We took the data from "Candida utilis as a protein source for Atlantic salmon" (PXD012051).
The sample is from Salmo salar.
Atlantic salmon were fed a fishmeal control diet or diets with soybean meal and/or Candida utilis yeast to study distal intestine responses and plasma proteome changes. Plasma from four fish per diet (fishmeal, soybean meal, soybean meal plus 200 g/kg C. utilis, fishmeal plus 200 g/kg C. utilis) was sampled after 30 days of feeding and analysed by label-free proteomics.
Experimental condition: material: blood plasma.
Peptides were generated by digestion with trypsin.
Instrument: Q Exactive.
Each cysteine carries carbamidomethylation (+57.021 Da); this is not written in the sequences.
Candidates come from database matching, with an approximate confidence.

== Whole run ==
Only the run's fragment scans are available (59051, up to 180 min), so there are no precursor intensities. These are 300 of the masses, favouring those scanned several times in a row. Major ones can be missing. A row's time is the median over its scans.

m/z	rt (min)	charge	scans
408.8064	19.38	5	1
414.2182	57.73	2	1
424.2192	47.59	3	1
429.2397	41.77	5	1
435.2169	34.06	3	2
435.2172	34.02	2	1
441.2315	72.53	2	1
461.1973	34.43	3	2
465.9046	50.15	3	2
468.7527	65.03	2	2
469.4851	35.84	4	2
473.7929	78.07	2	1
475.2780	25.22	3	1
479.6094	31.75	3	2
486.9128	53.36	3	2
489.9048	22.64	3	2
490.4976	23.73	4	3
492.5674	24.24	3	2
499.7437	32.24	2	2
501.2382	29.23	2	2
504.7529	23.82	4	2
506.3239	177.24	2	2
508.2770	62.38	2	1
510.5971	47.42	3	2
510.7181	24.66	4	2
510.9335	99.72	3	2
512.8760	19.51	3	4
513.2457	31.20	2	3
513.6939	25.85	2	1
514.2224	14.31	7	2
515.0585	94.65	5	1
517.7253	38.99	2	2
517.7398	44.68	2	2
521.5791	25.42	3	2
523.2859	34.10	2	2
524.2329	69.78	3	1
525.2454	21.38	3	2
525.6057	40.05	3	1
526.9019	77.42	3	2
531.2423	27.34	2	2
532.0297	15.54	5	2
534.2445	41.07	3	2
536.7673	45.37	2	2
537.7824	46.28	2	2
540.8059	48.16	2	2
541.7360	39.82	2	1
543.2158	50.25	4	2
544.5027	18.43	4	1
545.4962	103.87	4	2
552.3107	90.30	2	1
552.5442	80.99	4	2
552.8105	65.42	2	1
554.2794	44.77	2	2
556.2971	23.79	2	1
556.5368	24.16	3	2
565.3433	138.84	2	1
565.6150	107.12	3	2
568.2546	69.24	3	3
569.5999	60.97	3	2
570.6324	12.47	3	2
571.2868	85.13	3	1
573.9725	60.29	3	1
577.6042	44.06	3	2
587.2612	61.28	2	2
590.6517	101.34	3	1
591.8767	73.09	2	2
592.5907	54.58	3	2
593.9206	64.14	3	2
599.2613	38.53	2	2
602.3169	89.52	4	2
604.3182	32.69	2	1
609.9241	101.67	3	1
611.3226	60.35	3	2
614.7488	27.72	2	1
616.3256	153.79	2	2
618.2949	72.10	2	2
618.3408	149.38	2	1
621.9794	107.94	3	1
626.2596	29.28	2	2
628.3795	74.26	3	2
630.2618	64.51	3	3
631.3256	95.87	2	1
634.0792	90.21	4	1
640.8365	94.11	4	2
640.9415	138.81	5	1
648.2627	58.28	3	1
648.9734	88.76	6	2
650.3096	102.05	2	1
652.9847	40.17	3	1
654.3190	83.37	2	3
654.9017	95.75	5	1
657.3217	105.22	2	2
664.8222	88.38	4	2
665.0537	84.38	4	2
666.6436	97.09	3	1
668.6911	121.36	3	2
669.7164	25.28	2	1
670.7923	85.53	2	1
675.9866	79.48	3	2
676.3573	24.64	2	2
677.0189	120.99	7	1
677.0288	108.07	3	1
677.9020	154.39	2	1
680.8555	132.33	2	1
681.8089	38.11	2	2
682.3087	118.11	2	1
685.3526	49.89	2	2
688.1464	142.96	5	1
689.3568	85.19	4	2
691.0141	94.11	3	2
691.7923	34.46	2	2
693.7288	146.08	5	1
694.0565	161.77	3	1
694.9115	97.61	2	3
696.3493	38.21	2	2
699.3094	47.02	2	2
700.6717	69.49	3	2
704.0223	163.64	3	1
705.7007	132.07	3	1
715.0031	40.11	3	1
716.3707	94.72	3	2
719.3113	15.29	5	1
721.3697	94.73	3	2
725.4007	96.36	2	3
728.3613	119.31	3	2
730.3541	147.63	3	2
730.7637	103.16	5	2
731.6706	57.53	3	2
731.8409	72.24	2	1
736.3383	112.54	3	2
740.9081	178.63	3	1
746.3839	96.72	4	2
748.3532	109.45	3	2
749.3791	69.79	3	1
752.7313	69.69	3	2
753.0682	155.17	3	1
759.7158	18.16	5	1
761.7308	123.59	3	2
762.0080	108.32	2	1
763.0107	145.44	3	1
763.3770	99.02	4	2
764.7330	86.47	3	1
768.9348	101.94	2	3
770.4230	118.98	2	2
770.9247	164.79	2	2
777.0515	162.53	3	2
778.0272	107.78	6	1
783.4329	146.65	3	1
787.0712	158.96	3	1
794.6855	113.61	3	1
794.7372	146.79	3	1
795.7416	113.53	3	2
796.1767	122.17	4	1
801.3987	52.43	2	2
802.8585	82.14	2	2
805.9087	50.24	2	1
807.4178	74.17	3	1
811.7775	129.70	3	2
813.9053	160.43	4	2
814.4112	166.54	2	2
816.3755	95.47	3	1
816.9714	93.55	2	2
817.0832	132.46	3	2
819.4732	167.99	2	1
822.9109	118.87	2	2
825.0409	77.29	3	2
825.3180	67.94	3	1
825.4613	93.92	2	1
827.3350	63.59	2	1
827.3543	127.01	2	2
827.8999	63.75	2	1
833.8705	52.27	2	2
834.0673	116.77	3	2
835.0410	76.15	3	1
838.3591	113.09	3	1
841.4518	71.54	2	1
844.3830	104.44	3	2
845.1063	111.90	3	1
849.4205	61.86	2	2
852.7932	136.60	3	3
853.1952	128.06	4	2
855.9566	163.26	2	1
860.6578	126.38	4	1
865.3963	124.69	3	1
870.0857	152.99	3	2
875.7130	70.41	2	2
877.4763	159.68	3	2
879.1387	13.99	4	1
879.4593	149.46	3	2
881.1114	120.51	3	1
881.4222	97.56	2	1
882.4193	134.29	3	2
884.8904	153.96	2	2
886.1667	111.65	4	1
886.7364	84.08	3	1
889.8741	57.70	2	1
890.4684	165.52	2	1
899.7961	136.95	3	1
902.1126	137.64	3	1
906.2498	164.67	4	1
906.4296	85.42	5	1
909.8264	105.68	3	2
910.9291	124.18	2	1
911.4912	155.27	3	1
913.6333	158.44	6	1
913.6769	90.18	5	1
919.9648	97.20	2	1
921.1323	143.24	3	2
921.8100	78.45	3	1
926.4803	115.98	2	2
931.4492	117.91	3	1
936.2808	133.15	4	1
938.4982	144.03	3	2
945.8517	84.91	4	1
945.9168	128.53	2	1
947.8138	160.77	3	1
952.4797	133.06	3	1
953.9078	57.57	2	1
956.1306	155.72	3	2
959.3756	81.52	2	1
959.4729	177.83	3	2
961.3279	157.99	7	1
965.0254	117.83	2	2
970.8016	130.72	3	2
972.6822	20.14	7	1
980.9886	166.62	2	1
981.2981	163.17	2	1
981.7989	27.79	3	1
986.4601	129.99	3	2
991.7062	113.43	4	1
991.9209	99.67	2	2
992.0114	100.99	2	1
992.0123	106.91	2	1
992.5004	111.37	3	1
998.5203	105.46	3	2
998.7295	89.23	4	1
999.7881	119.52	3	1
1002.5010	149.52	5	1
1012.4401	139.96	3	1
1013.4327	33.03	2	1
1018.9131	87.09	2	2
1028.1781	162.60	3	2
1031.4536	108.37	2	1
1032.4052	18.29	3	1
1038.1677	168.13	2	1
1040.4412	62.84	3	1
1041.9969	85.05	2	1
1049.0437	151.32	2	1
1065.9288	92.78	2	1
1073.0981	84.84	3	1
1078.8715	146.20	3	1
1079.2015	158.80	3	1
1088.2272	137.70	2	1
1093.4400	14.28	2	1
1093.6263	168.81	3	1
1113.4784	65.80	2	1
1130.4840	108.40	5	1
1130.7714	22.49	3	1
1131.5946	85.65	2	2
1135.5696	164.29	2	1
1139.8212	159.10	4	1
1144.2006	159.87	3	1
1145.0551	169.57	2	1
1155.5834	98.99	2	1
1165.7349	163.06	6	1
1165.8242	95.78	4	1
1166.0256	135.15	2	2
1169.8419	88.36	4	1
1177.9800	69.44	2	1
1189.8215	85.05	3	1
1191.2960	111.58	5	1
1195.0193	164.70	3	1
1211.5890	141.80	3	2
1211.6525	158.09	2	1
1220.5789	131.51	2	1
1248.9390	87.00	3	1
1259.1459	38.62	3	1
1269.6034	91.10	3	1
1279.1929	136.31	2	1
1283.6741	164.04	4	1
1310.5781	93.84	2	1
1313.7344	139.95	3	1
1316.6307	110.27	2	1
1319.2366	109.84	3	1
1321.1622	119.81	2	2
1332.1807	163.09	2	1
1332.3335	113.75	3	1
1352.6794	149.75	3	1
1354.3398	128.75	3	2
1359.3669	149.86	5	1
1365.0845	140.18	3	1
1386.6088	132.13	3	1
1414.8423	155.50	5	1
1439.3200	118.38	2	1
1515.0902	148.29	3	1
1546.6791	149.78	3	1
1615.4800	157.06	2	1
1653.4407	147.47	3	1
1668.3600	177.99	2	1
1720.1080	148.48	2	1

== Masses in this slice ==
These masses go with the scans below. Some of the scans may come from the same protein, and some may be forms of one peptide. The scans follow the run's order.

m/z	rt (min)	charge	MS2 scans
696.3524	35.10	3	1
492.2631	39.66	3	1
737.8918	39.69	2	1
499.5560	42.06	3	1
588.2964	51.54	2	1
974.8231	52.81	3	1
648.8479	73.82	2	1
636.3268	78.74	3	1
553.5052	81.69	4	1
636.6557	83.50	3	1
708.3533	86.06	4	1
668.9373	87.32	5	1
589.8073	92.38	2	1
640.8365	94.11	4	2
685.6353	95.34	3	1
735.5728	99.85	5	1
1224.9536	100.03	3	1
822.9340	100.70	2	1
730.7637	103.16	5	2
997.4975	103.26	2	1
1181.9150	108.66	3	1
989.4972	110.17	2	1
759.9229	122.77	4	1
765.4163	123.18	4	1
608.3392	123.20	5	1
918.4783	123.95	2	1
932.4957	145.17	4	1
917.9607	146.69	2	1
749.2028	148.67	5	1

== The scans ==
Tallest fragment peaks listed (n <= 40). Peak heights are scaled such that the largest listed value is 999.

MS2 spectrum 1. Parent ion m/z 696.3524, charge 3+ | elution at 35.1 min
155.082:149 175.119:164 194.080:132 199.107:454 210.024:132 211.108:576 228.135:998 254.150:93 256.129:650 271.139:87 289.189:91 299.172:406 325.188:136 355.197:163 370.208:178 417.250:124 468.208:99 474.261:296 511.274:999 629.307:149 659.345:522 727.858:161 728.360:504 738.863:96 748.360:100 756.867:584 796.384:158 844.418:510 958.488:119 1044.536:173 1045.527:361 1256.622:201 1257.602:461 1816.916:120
Marked peaks: no ion series assigned
Proposed sequence: unknown

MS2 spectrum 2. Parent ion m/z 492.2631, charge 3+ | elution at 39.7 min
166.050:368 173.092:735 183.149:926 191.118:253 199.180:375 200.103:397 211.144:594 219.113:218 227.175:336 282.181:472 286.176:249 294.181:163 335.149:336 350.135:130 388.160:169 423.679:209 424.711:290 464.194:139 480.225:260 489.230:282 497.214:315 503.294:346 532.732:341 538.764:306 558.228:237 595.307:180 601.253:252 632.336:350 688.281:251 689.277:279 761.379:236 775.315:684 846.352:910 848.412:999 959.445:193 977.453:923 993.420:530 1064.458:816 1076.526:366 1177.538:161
Marked peaks: 173.092 [b2] | 286.176 [b3] | 424.711 [y7²⁺] | 480.225 [y8-H2O²⁺] | 489.230 [y8²⁺] | 503.294 [y4] | 538.764 [y9²⁺] | 595.307 [y10²⁺] | 632.336 [y5] | 761.379 [y6] | 848.412 [y7] | 959.445 [y8-H2O] | 977.453 [y8] | 1076.526 [y9]
Proposed sequence: TALLVESEEAKER - 0.99

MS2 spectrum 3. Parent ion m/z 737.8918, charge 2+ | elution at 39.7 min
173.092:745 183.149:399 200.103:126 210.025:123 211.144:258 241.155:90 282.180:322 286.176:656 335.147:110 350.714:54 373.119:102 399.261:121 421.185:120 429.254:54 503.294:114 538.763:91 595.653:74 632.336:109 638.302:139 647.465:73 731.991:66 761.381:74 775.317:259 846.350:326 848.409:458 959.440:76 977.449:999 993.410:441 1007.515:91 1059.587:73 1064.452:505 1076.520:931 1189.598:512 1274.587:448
Same neutral mass as scan 2, at another charge and at about the same time. The peaks in common include scan 2's b3, y4, y5, y6, y7, y8, y9 and y9²⁺.
Marked peaks: 173.092 [b2] | 286.176 [b3] | 399.261 [b4] | 503.294 [y4] | 538.763 [y9²⁺] | 632.336 [y5] | 761.381 [y6] | 848.409 [y7] | 959.440 [y8-H2O] | 977.449 [y8] | 1076.520 [y9] | 1189.598 [y10]
Proposed sequence: TALLVESEEAKER - 0.99

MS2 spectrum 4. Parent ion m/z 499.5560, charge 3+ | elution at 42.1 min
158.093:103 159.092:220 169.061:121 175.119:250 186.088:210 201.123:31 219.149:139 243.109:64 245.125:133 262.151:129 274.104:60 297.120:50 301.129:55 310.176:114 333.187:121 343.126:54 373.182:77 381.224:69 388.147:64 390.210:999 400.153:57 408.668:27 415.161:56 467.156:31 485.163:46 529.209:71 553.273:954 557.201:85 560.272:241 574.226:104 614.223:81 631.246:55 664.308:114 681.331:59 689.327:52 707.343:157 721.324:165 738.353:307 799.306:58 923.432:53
Marked peaks: 158.093 [y1-NH3] | 159.092 [imm(W)] | 175.119 [y1] | 186.088 [GQ internal] | 243.109 [GQG internal] | 245.125 [y2-NH3] | 262.151 [y2] | 274.104 [b3] | 301.129 [NW internal] | 333.187 [y3] | 373.182 [y4-NH3] | 388.147 [b4] | 390.210 [y4] | 553.273 [y5] | 557.201 [b5-NH3] | 574.226 [b5] | 614.223 [b6-NH3] | 631.246 [b6] | 664.308 [y6-NH3] | 681.331 [y6] | 721.324 [y7-NH3] | 738.353 [y7] | 799.306 [b8-NH3] | 923.432 [y9]
Proposed sequence: TGDNWGQGQYGASR - 0.99

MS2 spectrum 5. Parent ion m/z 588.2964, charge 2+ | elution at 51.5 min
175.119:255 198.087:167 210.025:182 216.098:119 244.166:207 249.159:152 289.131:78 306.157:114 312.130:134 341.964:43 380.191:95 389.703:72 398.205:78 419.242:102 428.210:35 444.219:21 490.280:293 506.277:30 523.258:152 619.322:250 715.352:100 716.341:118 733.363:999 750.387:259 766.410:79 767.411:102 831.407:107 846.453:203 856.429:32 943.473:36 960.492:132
Marked peaks: 175.119 [y1] | 198.087 [b3-H2O] | 216.098 [b3] | 289.131 [y2-NH3] | 306.157 [y2] | 312.130 [b4-H2O] | 419.242 [y3] | 490.280 [y4] | 619.322 [y5] | 715.352 [y6-H2O] | 716.341 [y6-NH3] | 733.363 [y6] | 846.453 [y7] | 943.473 [y8-NH3] | 960.492 [y8]
Proposed sequence: GGTNINEALMR - 0.99

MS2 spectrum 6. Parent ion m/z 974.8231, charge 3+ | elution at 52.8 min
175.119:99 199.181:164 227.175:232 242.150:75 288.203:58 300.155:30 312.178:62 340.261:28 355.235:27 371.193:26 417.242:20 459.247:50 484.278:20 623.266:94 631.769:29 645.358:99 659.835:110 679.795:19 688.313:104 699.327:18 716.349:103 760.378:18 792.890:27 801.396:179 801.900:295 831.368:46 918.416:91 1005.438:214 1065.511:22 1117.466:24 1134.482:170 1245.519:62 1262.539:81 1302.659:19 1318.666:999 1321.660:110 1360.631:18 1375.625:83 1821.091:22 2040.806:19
Marked peaks: no ion series assigned
Proposed sequence: unassigned

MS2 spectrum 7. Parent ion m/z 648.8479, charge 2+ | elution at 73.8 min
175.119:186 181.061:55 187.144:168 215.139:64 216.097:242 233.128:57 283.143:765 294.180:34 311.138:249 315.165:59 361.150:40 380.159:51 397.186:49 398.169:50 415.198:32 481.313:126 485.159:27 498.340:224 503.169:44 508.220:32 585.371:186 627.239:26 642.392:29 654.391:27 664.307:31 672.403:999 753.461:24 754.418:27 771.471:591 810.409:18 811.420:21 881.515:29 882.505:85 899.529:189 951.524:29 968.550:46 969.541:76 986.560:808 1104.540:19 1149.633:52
Marked peaks: 175.119 [y1] | 216.097 [SQ internal] | 283.143 [a2] | 311.138 [b2] | 315.165 [SQV internal] | 380.159 [b3-H2O] | 398.169 [b3] | 481.313 [y4-NH3] | 498.340 [y4] | 508.220 [b4-H2O] | 585.371 [y5] | 654.391 [y6-H2O] | 672.403 [y6] | 753.461 [y7-H2O] | 771.471 [y7] | 881.515 [y8-H2O] | 882.505 [y8-NH3] | 899.529 [y8] | 968.550 [y9-H2O] | 969.541 [y9-NH3] | 986.560 [y9] | 1149.633 [y10]
Proposed sequence: FYSQVSSPLLR - 0.90

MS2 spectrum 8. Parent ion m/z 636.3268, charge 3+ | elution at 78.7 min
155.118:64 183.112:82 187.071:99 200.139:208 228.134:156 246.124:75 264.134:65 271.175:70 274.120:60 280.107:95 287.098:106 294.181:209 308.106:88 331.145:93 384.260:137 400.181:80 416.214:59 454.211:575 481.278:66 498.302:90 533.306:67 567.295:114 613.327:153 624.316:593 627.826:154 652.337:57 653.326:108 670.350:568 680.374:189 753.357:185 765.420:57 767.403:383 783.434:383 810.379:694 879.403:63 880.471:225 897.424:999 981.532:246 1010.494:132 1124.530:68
Marked peaks: 183.112 [b2-NH3] | 187.071 [GE internal] | 200.139 [b2] | 228.134 [IN internal] | 271.175 [b3] | 274.120 [LC internal] | 287.098 [NDG internal] | 294.181 [y2] | 308.106 [CF internal] | 331.145 [GLC internal] | 384.260 [b4] | 400.181 [INDG internal] | 454.211 [y3] | 481.278 [b5-NH3] | 498.302 [b5] | 567.295 [y4] | 613.327 [b6] | 624.316 [y5] | 652.337 [b7-H2O] | 653.326 [b7-NH3] | 670.350 [b7] | 753.357 [y6] | 765.420 [b8-H2O] | 783.434 [b8] | 810.379 [y7] | 879.403 [y8-H2O] | 1010.494 [y9] | 1124.530 [y10]
Proposed sequence: KAAINDGINLSGEGLCFK - 0.99

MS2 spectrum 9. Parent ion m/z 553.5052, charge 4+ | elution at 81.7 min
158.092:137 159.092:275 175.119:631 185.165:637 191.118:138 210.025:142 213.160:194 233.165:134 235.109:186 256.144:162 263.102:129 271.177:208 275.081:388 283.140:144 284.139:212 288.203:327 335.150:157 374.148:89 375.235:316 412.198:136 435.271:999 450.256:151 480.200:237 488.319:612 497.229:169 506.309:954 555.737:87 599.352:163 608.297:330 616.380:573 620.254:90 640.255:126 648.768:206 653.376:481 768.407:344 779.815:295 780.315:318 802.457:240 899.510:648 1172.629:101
Marked peaks: 158.092 [y1-NH3] | 175.119 [y1] | 235.109 [FD-CO internal] | 263.102 [FD internal] | 271.177 [y2-NH3] | 275.081 [CN internal] | 288.203 [y2] | 435.271 [y3] | 480.200 [b3] | 506.309 [y4] | 555.737 [b8²⁺] | 608.297 [b4] | 620.254 [b9²⁺] | 640.255 [b10-NH3²⁺] | 648.768 [b10²⁺] | 653.376 [y5] | 768.407 [y6] | 779.815 [b12²⁺] | 780.315 [b12²⁺ iso1]
Proposed sequence: RYCKPMCNEGFDFAFLR - 0.99
Likely co-fragmented peptide: IVGGCVSKPHSWPWQISLR, charge 4, m/z 552.54; its peaks: 213.160 [b2] | 375.235 [y3] | 488.319 [y4] | 616.380 [y5] | 802.457 [y6] | 899.510 [y7]

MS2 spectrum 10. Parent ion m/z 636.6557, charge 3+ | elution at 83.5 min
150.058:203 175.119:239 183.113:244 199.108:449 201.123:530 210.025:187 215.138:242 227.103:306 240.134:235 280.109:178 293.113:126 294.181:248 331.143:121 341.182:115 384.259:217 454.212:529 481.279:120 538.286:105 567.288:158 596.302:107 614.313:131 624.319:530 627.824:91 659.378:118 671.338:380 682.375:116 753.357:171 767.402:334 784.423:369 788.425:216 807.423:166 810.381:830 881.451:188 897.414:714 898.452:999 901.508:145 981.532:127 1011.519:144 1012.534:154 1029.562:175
Against scan 8, this peptide measures about 0.99 Da heavier. The peaks in common include that scan's b4, y2, y3, y4, y5, y6 and y7. Moved by the same mass: scan 8's b6 to 614.313, b7 to 671.338, b8 to 784.423.
Marked peaks: 183.113 [b2-NH3] | 201.123 [LS internal] | 294.181 [y2] | 331.143 [GLC internal] | 384.259 [b4] | 454.212 [y3] | 481.279 [b5-H2O] | 567.288 [y4] | 596.302 [b6-H2O] | 614.313 [b6] | 624.319 [y5] | 671.338 [b7] | 753.357 [y6] | 767.402 [b8-NH3] | 784.423 [b8] | 810.381 [y7] | 881.451 [b9-NH3] | 897.414 [y8] | 898.452 [b9]
Proposed sequence: KAAIN[Deamidated]DGINLSGEGLCFK - 0.95

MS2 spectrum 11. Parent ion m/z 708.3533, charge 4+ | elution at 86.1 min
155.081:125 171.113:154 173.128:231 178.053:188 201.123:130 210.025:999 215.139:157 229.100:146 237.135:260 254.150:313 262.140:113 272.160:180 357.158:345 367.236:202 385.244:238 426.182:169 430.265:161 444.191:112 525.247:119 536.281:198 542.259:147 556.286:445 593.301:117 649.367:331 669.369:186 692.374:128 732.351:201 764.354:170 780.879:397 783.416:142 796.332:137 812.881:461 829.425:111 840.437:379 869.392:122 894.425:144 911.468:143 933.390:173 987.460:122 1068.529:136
Marked peaks: 171.113 [b2] | 254.150 [b3-H2O] | 262.140 [y2] | 272.160 [b3] | 357.158 [PMQ internal] | 367.236 [b4-H2O] | 385.244 [b4] | 444.191 [PMQS internal] | 542.259 [y14³⁺] | 593.301 [PGITSH internal] | 732.351 [y13-CH4SO²⁺] | 764.354 [y13²⁺] | 780.879 [y14-CH4SO²⁺] | 796.332 [y6] | 812.881 [y14²⁺] | 869.392 [y7-CH4SO] | 933.390 [y7] | 987.460 [y17²⁺]
Proposed sequence: IGTLLPMQSVYPGITSHVHVQM[Oxidation]CDK as its M+3 isotope - 0.75 / IGTLLPMQ[Deamidated]SVYPGITSHVHVQM[Oxidation]CDK as its M+2 isotope - 0.15
Deamidation and a 13C precursor both add about 1 Da.

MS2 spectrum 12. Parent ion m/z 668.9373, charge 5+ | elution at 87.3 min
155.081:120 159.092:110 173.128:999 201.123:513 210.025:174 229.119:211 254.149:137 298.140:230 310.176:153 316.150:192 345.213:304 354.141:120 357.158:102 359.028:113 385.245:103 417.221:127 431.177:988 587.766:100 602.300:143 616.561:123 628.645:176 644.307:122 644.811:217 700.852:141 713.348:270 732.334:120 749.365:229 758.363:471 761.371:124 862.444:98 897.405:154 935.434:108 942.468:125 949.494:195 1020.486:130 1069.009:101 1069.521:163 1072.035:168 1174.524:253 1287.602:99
Marked peaks: 254.149 [b3-H2O] | 345.213 [y3] | 385.245 [b4] | 935.434 [y16²⁺] | 1020.486 [y18²⁺] | 1069.009 [y19²⁺]
Proposed sequence: IGTLLPMQSVYPGITSHVHVQMCDKSDPTK as its M+1 isotope - 0.60 / something else - 0.40

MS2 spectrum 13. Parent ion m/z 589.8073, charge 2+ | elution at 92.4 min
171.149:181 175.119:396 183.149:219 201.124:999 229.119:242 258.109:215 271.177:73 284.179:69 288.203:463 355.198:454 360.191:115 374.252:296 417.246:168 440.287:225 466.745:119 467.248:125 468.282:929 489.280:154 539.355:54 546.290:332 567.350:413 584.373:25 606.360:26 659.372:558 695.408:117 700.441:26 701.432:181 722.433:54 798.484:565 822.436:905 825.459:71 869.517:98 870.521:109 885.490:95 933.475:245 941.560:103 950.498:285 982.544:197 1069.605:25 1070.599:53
Marked peaks: 175.119 [y1] | 201.124 [a2] | 229.119 [b2] | 271.177 [y2-NH3] | 288.203 [y2] | 417.246 [y3] | 466.745 [y7-H2O²⁺] | 467.248 [y7-H2O²⁺ iso1] | 546.290 [y4] | 659.372 [y5] | 822.436 [y6] | 933.475 [y7-NH3] | 950.498 [y7]
Proposed sequence: DLQYLEELR - 0.99

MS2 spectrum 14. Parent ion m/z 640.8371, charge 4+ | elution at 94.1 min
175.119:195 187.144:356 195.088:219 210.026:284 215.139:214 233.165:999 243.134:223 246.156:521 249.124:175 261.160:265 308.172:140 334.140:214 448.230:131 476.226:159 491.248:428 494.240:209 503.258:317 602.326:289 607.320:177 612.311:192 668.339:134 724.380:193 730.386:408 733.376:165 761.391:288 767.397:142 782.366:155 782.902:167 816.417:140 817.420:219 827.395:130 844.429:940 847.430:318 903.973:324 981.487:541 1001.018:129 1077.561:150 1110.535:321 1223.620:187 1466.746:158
Marked peaks: 175.119 [y1] | 195.088 [GH internal] | 215.139 [LE-CO internal] | 233.165 [a2] | 243.134 [LE internal] | 246.156 [y2] | 261.160 [b2] | 308.172 [LGH internal] | 334.140 [FEG internal] | 491.248 [y8²⁺] | 494.240 [LEHN internal] | 503.258 [y4] | 602.326 [y5] | 612.311 [y10²⁺] | 724.380 [y19³⁺] | 730.386 [y6] | 733.376 [y12²⁺] | 767.397 [y20³⁺] | 782.902 [y13²⁺] | 816.417 [y21³⁺] | 827.395 [y7-NH3] | 844.429 [y7] | 847.430 [y14²⁺] | 903.973 [y15²⁺] | 981.487 [y8] | 1001.018 [y17²⁺] | 1110.535 [y9] | 1223.620 [y10]
Proposed sequence: IFEGLGHLEVLELEHNQVQEAR - 0.99

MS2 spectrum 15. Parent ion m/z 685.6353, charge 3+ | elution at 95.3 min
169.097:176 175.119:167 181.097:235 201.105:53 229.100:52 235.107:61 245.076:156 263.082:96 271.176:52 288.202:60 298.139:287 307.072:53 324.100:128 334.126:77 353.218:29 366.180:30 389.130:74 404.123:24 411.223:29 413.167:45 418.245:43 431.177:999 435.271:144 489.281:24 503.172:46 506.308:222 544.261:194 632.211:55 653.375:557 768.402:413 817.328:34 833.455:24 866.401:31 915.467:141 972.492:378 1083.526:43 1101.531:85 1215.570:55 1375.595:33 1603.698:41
Compared with scan 9, this peptide measures about 156.11 Da lighter. The peaks in common include that scan's y1, y2, y3, y4, y5 and y6. Shifted by that mass: that scan's b3 to 324.100 (b2 here).
Marked peaks: 175.119 [y1] | 201.105 [PM-CO internal] | 229.100 [PM internal] | 271.176 [y2-NH3] | 288.202 [y2] | 324.100 [b2] | 366.180 [FAF internal] | 389.130 [PMC internal] | 404.123 [CNE internal] | 418.245 [y3-NH3] | 435.271 [y3] | 489.281 [y4-NH3] | 503.172 [PMCN internal] | 506.308 [y4] | 632.211 [PMCNE internal] | 653.375 [y5] | 768.402 [y6] | 866.401 [y14²⁺] | 915.467 [y7] | 972.492 [y8] | 1083.526 [y9-H2O] | 1101.531 [y9] | 1215.570 [y10] | 1375.595 [y11] | 1603.698 [y13]
Proposed sequence: YCKPMCNEGFDFAFLR - 0.99

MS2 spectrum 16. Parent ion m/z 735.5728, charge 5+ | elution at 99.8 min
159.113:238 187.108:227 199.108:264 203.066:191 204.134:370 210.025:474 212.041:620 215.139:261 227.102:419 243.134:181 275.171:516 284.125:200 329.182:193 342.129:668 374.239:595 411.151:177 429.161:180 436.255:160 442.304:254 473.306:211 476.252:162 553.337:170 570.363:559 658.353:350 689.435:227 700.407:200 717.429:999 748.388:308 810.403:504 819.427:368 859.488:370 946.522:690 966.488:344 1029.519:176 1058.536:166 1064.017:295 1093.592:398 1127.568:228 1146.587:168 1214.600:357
Marked peaks: 187.108 [y2-NH3] | 199.108 [PE-CO internal] | 203.066 [DS internal] | 204.134 [y2] | 215.139 [IT internal] | 227.102 [PE internal] | 243.134 [EL internal] | 275.171 [y3] | 329.182 [TVQ internal] | 342.129 [PED internal] | 374.239 [y4] | 429.161 [PEDS internal] | 442.304 [b4] | 473.306 [y5] | 476.252 [TVQF internal] | 553.337 [b5-NH3] | 570.363 [b5] | 689.435 [a6] | 700.407 [b6-NH3] | 717.429 [b6] | 859.488 [y9] | 946.522 [y10] | 1058.536 [b9] | 1064.017 [y19²⁺] | 1093.592 [y11] | 1127.568 [b10-H2O] | 1214.600 [y22²⁺]
Proposed sequence: KITVQFPEDSVSDVTQNHFDKYFSGSELVVAGK as its M+2 isotope - 0.90

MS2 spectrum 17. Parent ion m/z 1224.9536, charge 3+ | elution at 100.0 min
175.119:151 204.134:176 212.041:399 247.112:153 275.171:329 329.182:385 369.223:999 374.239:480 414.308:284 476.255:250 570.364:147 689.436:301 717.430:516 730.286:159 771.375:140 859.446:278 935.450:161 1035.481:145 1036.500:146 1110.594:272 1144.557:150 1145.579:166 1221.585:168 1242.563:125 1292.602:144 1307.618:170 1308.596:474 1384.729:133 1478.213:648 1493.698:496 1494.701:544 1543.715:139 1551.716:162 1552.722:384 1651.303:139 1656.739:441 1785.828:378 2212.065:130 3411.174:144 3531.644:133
Marked peaks: 204.134 [y2] | 275.171 [y3] | 329.182 [TVQ internal] | 374.239 [y4] | 570.364 [b5] | 689.436 [a6] | 717.430 [b6] | 1144.557 [b20²⁺] | 1145.579 [b10] | 1307.618 [y24²⁺] | 1384.729 [y13] | 1478.213 [y27²⁺] | 1543.715 [b27²⁺] | 1551.716 [y28²⁺]
Proposed sequence: KITVQFPEDSVSDVTQNHFDKYFSGSELVVAGK as its M+1 isotope - 0.90

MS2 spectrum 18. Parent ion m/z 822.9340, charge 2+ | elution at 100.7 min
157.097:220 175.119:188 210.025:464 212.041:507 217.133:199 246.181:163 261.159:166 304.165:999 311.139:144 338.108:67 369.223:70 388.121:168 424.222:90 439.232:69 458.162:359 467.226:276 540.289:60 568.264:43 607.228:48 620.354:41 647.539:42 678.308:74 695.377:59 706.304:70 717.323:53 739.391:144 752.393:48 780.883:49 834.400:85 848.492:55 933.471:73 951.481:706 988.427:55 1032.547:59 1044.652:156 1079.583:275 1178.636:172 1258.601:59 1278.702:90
Marked peaks: 157.097 [b1] | 246.181 [y2] | 304.165 [b2] | 311.139 [FY internal] | 439.232 [a3] | 467.226 [b3] | 540.289 [y10²⁺] | 739.391 [y7] | 933.471 [y9-H2O] | 951.481 [y9] | 1079.583 [y10] | 1178.636 [y11]
Proposed sequence: [Carbamyl]-LFYVKPDSYSGVVK - 0.90

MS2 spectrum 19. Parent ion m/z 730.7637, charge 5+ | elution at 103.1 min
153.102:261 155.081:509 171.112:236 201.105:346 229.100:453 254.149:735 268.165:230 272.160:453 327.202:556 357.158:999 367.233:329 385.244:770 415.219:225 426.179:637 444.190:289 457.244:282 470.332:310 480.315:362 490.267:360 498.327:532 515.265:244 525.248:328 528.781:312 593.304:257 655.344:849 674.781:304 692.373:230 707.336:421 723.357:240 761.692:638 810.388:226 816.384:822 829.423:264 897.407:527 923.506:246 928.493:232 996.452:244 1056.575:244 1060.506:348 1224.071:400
Marked peaks: 153.102 [b2-H2O] | 155.081 [PG internal] | 171.112 [b2] | 201.105 [PM-CO internal] | 229.100 [PM internal] | 254.149 [b3-H2O] | 268.165 [PGI internal] | 272.160 [b3] | 327.202 [PTK internal] | 357.158 [PMQ internal] | 367.233 [b4-H2O] | 385.244 [b4] | 444.190 [PMQS internal] | 457.244 [y3] | 470.332 [a5] | 480.315 [b5-H2O] | 490.267 [PTKY internal] | 498.327 [b5] | 593.304 [PGITSH internal] | 655.344 [y5] | 816.384 [y21³⁺] | 923.506 [b9-H2O] | 996.452 [y16²⁺] | 1224.071 [y21²⁺]
Proposed sequence: IGTLLPMQSVYPGITSHVHVQMCDKSDPTKYF - 0.90

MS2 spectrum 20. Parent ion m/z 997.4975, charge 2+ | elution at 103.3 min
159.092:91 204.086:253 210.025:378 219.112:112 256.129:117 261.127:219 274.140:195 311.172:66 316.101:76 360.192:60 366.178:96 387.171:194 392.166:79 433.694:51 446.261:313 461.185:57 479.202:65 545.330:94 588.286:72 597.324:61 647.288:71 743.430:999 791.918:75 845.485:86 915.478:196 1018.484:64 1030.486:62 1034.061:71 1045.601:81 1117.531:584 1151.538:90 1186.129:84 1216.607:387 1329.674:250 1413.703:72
Marked peaks: 256.129 [b3-H2O] | 261.127 [IM[Oxidation] internal] | 274.140 [b3] | 387.171 [b4-H2O] | 392.166 [MIM[Oxidation] internal] | 446.261 [y4] | 479.202 [SMIM[Oxidation] internal] | 545.330 [y5] | 597.324 [PTVGEI internal] | 647.288 [b6-H2O] | 743.430 [y7] | 915.478 [y9] | 1117.531 [y11] | 1216.607 [y12]
Proposed sequence: SVSMIM[Oxidation]LVSDGDPTVGEIK - 0.99

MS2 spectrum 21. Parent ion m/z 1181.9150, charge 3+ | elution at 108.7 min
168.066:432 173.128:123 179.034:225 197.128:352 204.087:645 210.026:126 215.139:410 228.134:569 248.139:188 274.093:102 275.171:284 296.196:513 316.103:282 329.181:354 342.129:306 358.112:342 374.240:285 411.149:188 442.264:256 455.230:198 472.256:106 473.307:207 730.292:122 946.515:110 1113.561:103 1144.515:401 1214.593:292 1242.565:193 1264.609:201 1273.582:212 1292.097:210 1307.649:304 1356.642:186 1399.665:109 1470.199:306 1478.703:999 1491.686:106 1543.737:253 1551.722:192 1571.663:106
Marked peaks: 197.128 [b2-H2O] | 215.139 [b2] | 228.134 [VAG internal] | 275.171 [y3] | 296.196 [b3-H2O] | 329.181 [TVQ internal] | 342.129 [PED internal] | 374.240 [y4] | 442.264 [b4] | 472.256 [VQFP internal] | 473.307 [y5] | 946.515 [y10] | 1113.561 [y20²⁺] | 1214.593 [y22²⁺] | 1307.649 [y24²⁺] | 1356.642 [y25-NH3²⁺] | 1399.665 [b13-H2O] | 1551.722 [y28²⁺]
Proposed sequence: ITVQFPEDSVSDVTQNHFDKYFSGSELVVAGK - 0.90

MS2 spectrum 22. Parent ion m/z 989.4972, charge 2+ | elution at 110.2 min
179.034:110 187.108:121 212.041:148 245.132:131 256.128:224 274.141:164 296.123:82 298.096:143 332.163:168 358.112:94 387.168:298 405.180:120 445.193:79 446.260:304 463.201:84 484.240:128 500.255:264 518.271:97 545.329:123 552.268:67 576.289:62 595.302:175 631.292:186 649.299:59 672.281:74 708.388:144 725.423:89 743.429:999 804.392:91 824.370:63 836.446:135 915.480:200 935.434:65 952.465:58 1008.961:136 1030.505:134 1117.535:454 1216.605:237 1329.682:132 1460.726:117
Against scan 20, this peptide measures about 16.00 Da lighter. Recurring here: scan 20's b3, y4, y5, y7, y9, y11 and y12.
Marked peaks: 187.108 [b2] | 245.132 [MI internal] | 256.128 [b3-H2O] | 274.141 [b3] | 332.163 [SMI internal] | 387.168 [b4-H2O] | 405.180 [b4] | 446.260 [y4] | 463.201 [SMIM internal] | 484.240 [PTVGE internal] | 500.255 [b5-H2O] | 545.329 [y5] | 631.292 [b6-H2O] | 649.299 [b6] | 725.423 [y7-H2O] | 743.429 [y7] | 915.480 [y9] | 1030.505 [y10] | 1117.535 [y11] | 1216.605 [y12] | 1329.682 [y13] | 1460.726 [y14]
Proposed sequence: SVSMIMLVSDGDPTVGEIK - 0.99

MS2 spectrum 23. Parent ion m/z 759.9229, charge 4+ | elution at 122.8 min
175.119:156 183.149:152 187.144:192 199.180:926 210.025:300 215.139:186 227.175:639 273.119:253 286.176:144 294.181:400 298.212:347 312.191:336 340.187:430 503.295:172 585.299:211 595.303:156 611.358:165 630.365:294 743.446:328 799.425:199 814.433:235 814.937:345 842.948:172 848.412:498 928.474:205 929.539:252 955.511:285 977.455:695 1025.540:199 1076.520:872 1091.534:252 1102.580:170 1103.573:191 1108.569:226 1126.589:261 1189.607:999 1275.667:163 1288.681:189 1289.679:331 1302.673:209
Relative to scan 3, this peptide measures about 1561.89 Da heavier. Shared peaks include scan 3's y4, y7, y8, y9 and y10.
Marked peaks: 175.119 [y1] | 187.144 [LT-CO internal] | 199.180 [a2] | 215.139 [LT internal] | 227.175 [b2] | 286.176 [TLA internal] | 294.181 [TPL-H2O internal] | 298.212 [ALL internal] | 312.191 [TPL internal] | 503.295 [y4] | 595.303 [y10²⁺] | 848.412 [y7] | 977.455 [y8] | 1076.520 [y9] | 1189.607 [y10] | 1289.679 [y23-H2O²⁺] | 1302.673 [y11]
Proposed sequence: ILTLAVEHQFVTPLTALLVESEEAKER - 0.90

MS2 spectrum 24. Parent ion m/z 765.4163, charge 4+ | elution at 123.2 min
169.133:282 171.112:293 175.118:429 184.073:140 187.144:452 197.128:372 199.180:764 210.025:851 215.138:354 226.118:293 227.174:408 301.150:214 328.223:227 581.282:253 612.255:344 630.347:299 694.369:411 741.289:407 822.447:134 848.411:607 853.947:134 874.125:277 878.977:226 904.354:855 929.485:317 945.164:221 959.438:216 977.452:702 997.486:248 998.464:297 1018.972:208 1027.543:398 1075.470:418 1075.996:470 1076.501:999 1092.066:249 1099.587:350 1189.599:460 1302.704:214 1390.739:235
Marked peaks: 175.118 [y1] | 199.180 [a2] | 227.174 [b2] | 328.223 [b3] | 848.411 [y7] | 878.977 [b16²⁺] | 959.438 [y8-H2O] | 977.452 [y8] | 1027.543 [b9] | 1076.501 [y9] | 1189.599 [y10] | 1302.704 [y11]
Proposed sequence: ILTLAVEHQFVTPLTALLVESEEAKER, carrying a sodium ion in place of a proton (+21.982 Da) at an undetermined site - 0.40 / something else - 0.60

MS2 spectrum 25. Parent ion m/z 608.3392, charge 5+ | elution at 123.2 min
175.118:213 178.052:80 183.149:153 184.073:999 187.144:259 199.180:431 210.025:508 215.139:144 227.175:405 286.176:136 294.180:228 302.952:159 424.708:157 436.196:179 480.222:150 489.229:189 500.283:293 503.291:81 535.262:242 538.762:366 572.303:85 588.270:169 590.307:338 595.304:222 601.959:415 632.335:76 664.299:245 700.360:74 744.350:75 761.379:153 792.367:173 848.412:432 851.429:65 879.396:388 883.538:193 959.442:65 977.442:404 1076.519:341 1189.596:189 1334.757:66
Marked peaks: 175.118 [y1] | 187.144 [LT-CO internal] | 199.180 [a2] | 215.139 [LT internal] | 227.175 [b2] | 286.176 [TLA internal] | 424.708 [y7²⁺] | 480.222 [y8-H2O²⁺] | 489.229 [y8²⁺] | 503.291 [y4] | 538.762 [y9²⁺] | 595.304 [y10²⁺] | 632.335 [y5] | 744.350 [y6-NH3] | 761.379 [y6] | 848.412 [y7] | 959.442 [y8-H2O] | 977.442 [y8] | 1076.519 [y9] | 1189.596 [y10] | 1334.757 [b12-H2O]
Proposed sequence: ILTLAVEHQFVTPLTALLVESEEAKER as its M+1 isotope - 0.90

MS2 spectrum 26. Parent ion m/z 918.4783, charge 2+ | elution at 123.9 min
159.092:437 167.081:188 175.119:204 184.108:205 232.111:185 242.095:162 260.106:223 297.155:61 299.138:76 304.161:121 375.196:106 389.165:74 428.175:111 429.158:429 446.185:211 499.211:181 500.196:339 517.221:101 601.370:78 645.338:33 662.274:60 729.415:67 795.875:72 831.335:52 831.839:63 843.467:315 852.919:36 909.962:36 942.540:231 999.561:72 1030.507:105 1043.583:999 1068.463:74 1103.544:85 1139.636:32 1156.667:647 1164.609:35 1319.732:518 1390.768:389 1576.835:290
Marked peaks: 159.092 [imm(W)] | 175.119 [y1] | 232.111 [a2] | 242.095 [b2-H2O] | 260.106 [b2] | 304.161 [y2] | 375.196 [y3] | 389.165 [MWA internal] | 428.175 [b3-H2O] | 429.158 [b3-NH3] | 446.185 [b3] | 499.211 [b4-H2O] | 500.196 [b4-NH3] | 517.221 [b4] | 601.370 [y5] | 662.274 [b5-H2O] | 843.467 [y7] | 909.962 [precursor-NH3²⁺] | 942.540 [y8] | 1043.583 [y9] | 1139.636 [y10-NH3] | 1156.667 [y10] | 1319.732 [y11] | 1390.768 [y12] | 1576.835 [y13]
Proposed sequence: QMWAYITVNQLLAER - 0.99

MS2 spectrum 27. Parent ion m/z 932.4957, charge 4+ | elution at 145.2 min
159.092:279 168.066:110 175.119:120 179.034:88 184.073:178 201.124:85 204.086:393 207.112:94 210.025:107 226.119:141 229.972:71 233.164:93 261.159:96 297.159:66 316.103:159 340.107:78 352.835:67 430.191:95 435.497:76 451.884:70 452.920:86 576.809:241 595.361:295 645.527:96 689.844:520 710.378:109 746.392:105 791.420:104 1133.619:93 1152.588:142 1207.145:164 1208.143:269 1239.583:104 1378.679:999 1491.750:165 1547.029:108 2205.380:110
Marked peaks: 159.092 [imm(W)] | 175.119 [y1] | 201.124 [SL internal] | 233.164 [a2] | 261.159 [b2] | 576.809 [y10²⁺] | 595.361 [y5] | 689.844 [y12²⁺] | 746.392 [y13²⁺] | 1152.588 [y10] | 1378.679 [y12] | 1491.750 [y13]
Proposed sequence: LFAGLPHMWLLNLGWNSLAVLPETGFHDLHGLR as its M+2 isotope - 0.50 / something else - 0.50

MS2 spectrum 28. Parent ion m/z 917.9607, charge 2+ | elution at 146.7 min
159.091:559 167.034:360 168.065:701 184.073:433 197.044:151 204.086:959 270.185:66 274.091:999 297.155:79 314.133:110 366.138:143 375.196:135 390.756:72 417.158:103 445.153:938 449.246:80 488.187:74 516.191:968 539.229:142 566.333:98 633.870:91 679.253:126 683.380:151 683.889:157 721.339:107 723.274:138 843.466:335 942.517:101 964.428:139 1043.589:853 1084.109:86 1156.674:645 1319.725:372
Compared with scan 26, the neutral mass is about 1.04 Da lighter. Recurring here: that scan's y3, y7, y9, y10 and y11. Moved by the same mass: scan 26's b3 to 445.153, b4 to 516.191.
Marked peaks: 159.091 [imm(W)] | 375.196 [y3] | 417.158 [a3] | 445.153 [b3] | 516.191 [b4] | 679.253 [b5] | 843.466 [y7] | 1043.589 [y9] | 1156.674 [y10] | 1319.725 [y11]
Proposed sequence: [Gln->pyro-Glu]-QM[Oxidation]WAYITVNQLLAER - 0.90

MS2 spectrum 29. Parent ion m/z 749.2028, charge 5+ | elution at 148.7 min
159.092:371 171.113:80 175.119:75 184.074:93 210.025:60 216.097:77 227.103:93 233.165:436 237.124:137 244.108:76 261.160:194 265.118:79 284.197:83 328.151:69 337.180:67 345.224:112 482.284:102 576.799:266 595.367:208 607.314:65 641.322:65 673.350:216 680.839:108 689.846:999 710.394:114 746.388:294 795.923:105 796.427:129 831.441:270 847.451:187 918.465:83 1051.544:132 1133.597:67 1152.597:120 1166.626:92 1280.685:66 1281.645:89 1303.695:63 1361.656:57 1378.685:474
Marked peaks: 159.092 [imm(W)] | 171.113 [GL internal] | 175.119 [y1] | 227.103 [PE internal] | 233.165 [a2] | 244.108 [GW internal] | 261.160 [b2] | 284.197 [LAV internal] | 328.151 [PET internal] | 345.224 [y3] | 482.284 [y4] | 576.799 [y10²⁺] | 595.367 [y5] | 641.322 [y11²⁺] | 680.839 [y12-H2O²⁺] | 689.846 [y12²⁺] | 710.394 [y6] | 746.388 [y13²⁺] | 795.923 [y14²⁺] | 796.427 [y14²⁺ iso1] | 831.441 [y15²⁺] | 847.451 [y7] | 1051.544 [y9] | 1152.597 [y10] | 1361.656 [y12-NH3] | 1378.685 [y12]
Proposed sequence: LFAGLPHM[Oxidation]WLLNLGWNSLAVLPETGFHDLHGLR as its M+1 isotope - 0.50 / LFAGLPHMWLLNLGW[Oxidation]NSLAVLPETGFHDLHGLR as its M+1 isotope - 0.20 / LFAGLPHM[Oxidation]WLLN[Deamidated]LGWNSLAVLPETGFHDLHGLR - 0.10 / LFAGLPHMW[Oxidation]LLNLGWNSLAVLPETGFHDLHGLR as its M+1 isotope - 0.05 / something else - 0.15

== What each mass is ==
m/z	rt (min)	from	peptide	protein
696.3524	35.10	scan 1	no label	-
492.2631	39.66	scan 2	TALLVESEEAKER	Inter-alpha-trypsin inhibitor heavy chain H2 (A0A1S3SG78)
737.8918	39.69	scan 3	TALLVESEEAKER	Inter-alpha-trypsin inhibitor heavy chain H2 (A0A1S3SG78)
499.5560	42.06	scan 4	TGDNWGQGQYGASR	Leukocyte cell-derived chemotaxin-2 isoform X1 (A0A1S3RSY3)
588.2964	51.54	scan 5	GGTNINEALMR	Inter-alpha-trypsin inhibitor heavy chain H2 (A0A1S3SG78)
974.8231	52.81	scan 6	no label	-
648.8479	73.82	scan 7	FYSQVSSPLLR	Inter-alpha-trypsin inhibitor heavy chain H2 (A0A1S3SG78)
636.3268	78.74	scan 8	KAAINDGINLSGEGLCFK	Leukocyte cell-derived chemotaxin-2 isoform X1 (A0A1S3RSY3)
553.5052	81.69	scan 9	RYCKPMCNEGFDFAFLR	Uncharacterized protein si:ch1073-126c3.2 (A0A1S3SDM0)
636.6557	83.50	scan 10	KAAIN[Deamidated]DGINLSGEGLCFK	Leukocyte cell-derived chemotaxin-2 isoform X1 (A0A1S3RSY3)
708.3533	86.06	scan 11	IGTLLPMQSVYPGITSHVHVQM[Oxidation]CDK as its M+3 isotope (uncertain)	Leukocyte cell-derived chemotaxin-2 isoform X1 (A0A1S3RSY3)
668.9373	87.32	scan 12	IGTLLPMQSVYPGITSHVHVQMCDKSDPTK as its M+1 isotope (uncertain)	Leukocyte cell-derived chemotaxin-2 isoform X1 (A0A1S3RSY3), if the peptide is right
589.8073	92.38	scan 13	DLQYLEELR	Insulin-like growth factor-binding protein complex acid labile subunit (A0A1S3S5X3)
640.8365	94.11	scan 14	IFEGLGHLEVLELEHNQVQEAR	Insulin-like growth factor-binding protein complex acid labile subunit (A0A1S3S5X3)
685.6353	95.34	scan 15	YCKPMCNEGFDFAFLR	Uncharacterized protein si:ch1073-126c3.2 (A0A1S3SDM0)
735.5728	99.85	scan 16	KITVQFPEDSVSDVTQNHFDKYFSGSELVVAGK as its M+2 isotope	Inter-alpha-trypsin inhibitor heavy chain H2 (A0A1S3SG78)
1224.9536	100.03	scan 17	KITVQFPEDSVSDVTQNHFDKYFSGSELVVAGK as its M+1 isotope	Inter-alpha-trypsin inhibitor heavy chain H2 (A0A1S3SG78)
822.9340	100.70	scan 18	[Carbamyl]-LFYVKPDSYSGVVK	Leukocyte cell-derived chemotaxin-2 isoform X1 (A0A1S3RSY3)
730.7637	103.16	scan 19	IGTLLPMQSVYPGITSHVHVQMCDKSDPTKYF	Leukocyte cell-derived chemotaxin-2 isoform X1 (A0A1S3RSY3)
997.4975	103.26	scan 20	SVSMIM[Oxidation]LVSDGDPTVGEIK	Inter-alpha-trypsin inhibitor heavy chain H2 (A0A1S3SG78)
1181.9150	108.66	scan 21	ITVQFPEDSVSDVTQNHFDKYFSGSELVVAGK	Inter-alpha-trypsin inhibitor heavy chain H2 (A0A1S3SG78)
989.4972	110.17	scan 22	SVSMIMLVSDGDPTVGEIK	Inter-alpha-trypsin inhibitor heavy chain H2 (A0A1S3SG78)
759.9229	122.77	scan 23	ILTLAVEHQFVTPLTALLVESEEAKER	Inter-alpha-trypsin inhibitor heavy chain H2 (A0A1S3SG78)
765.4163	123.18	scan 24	ILTLAVEHQFVTPLTALLVESEEAKER, carrying a sodium ion in place of a proton (+21.982 Da) at an undetermined site (only a guess)	Inter-alpha-trypsin inhibitor heavy chain H2 (A0A1S3SG78), if the peptide is right
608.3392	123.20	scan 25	ILTLAVEHQFVTPLTALLVESEEAKER as its M+1 isotope	Inter-alpha-trypsin inhibitor heavy chain H2 (A0A1S3SG78)
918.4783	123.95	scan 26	QMWAYITVNQLLAER	Inter-alpha-trypsin inhibitor heavy chain H2 (A0A1S3SG78)
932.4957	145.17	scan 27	LFAGLPHMWLLNLGWNSLAVLPETGFHDLHGLR as its M+2 isotope (uncertain)	Insulin-like growth factor-binding protein complex acid labile subunit (A0A1S3S5X3), if the peptide is right
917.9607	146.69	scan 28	[Gln->pyro-Glu]-QM[Oxidation]WAYITVNQLLAER	Inter-alpha-trypsin inhibitor heavy chain H2 (A0A1S3SG78)
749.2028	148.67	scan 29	LFAGLPHM[Oxidation]WLLNLGWNSLAVLPETGFHDLHGLR as its M+1 isotope (only a guess)	Insulin-like growth factor-binding protein complex acid labile subunit (A0A1S3S5X3), if the peptide is right

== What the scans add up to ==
- Scans 2, 3, 5, 7, 16, 17, 20, 21, 22, 23, 25, 26 and 28: 8 peptides of Inter-alpha-trypsin inhibitor heavy chain H2 (LOC106609267, A0A1S3SG78). These scans cover residues 375-385, 403-421, 480-523, 573-587 and 603-629 of its 941 residues. Scan 24 may belong here too.
- Scans 4, 8, 10, 11, 18 and 19: 5 peptides of Leukocyte cell-derived chemotaxin-2 isoform X1 (LOC106604583, A0A1S3RSY3). These scans cover residues 81-94, 132-163 and 168-199 of its 199 residues. Scan 12 may belong here too.
- Scans 9 and 15: 2 peptides of Uncharacterized protein si:ch1073-126c3.2 (si:ch1073-126c3.2, A0A1S3SDM0). These scans cover residues 118-134 of its 220 residues.
- Scans 13 and 14: 2 peptides of Insulin-like growth factor-binding protein complex acid labile subunit (LOC106607361, A0A1S3S5X3). These scans cover residues 306-314 and 327-348 of its 600 residues. Scans 27 and 29 may belong here too.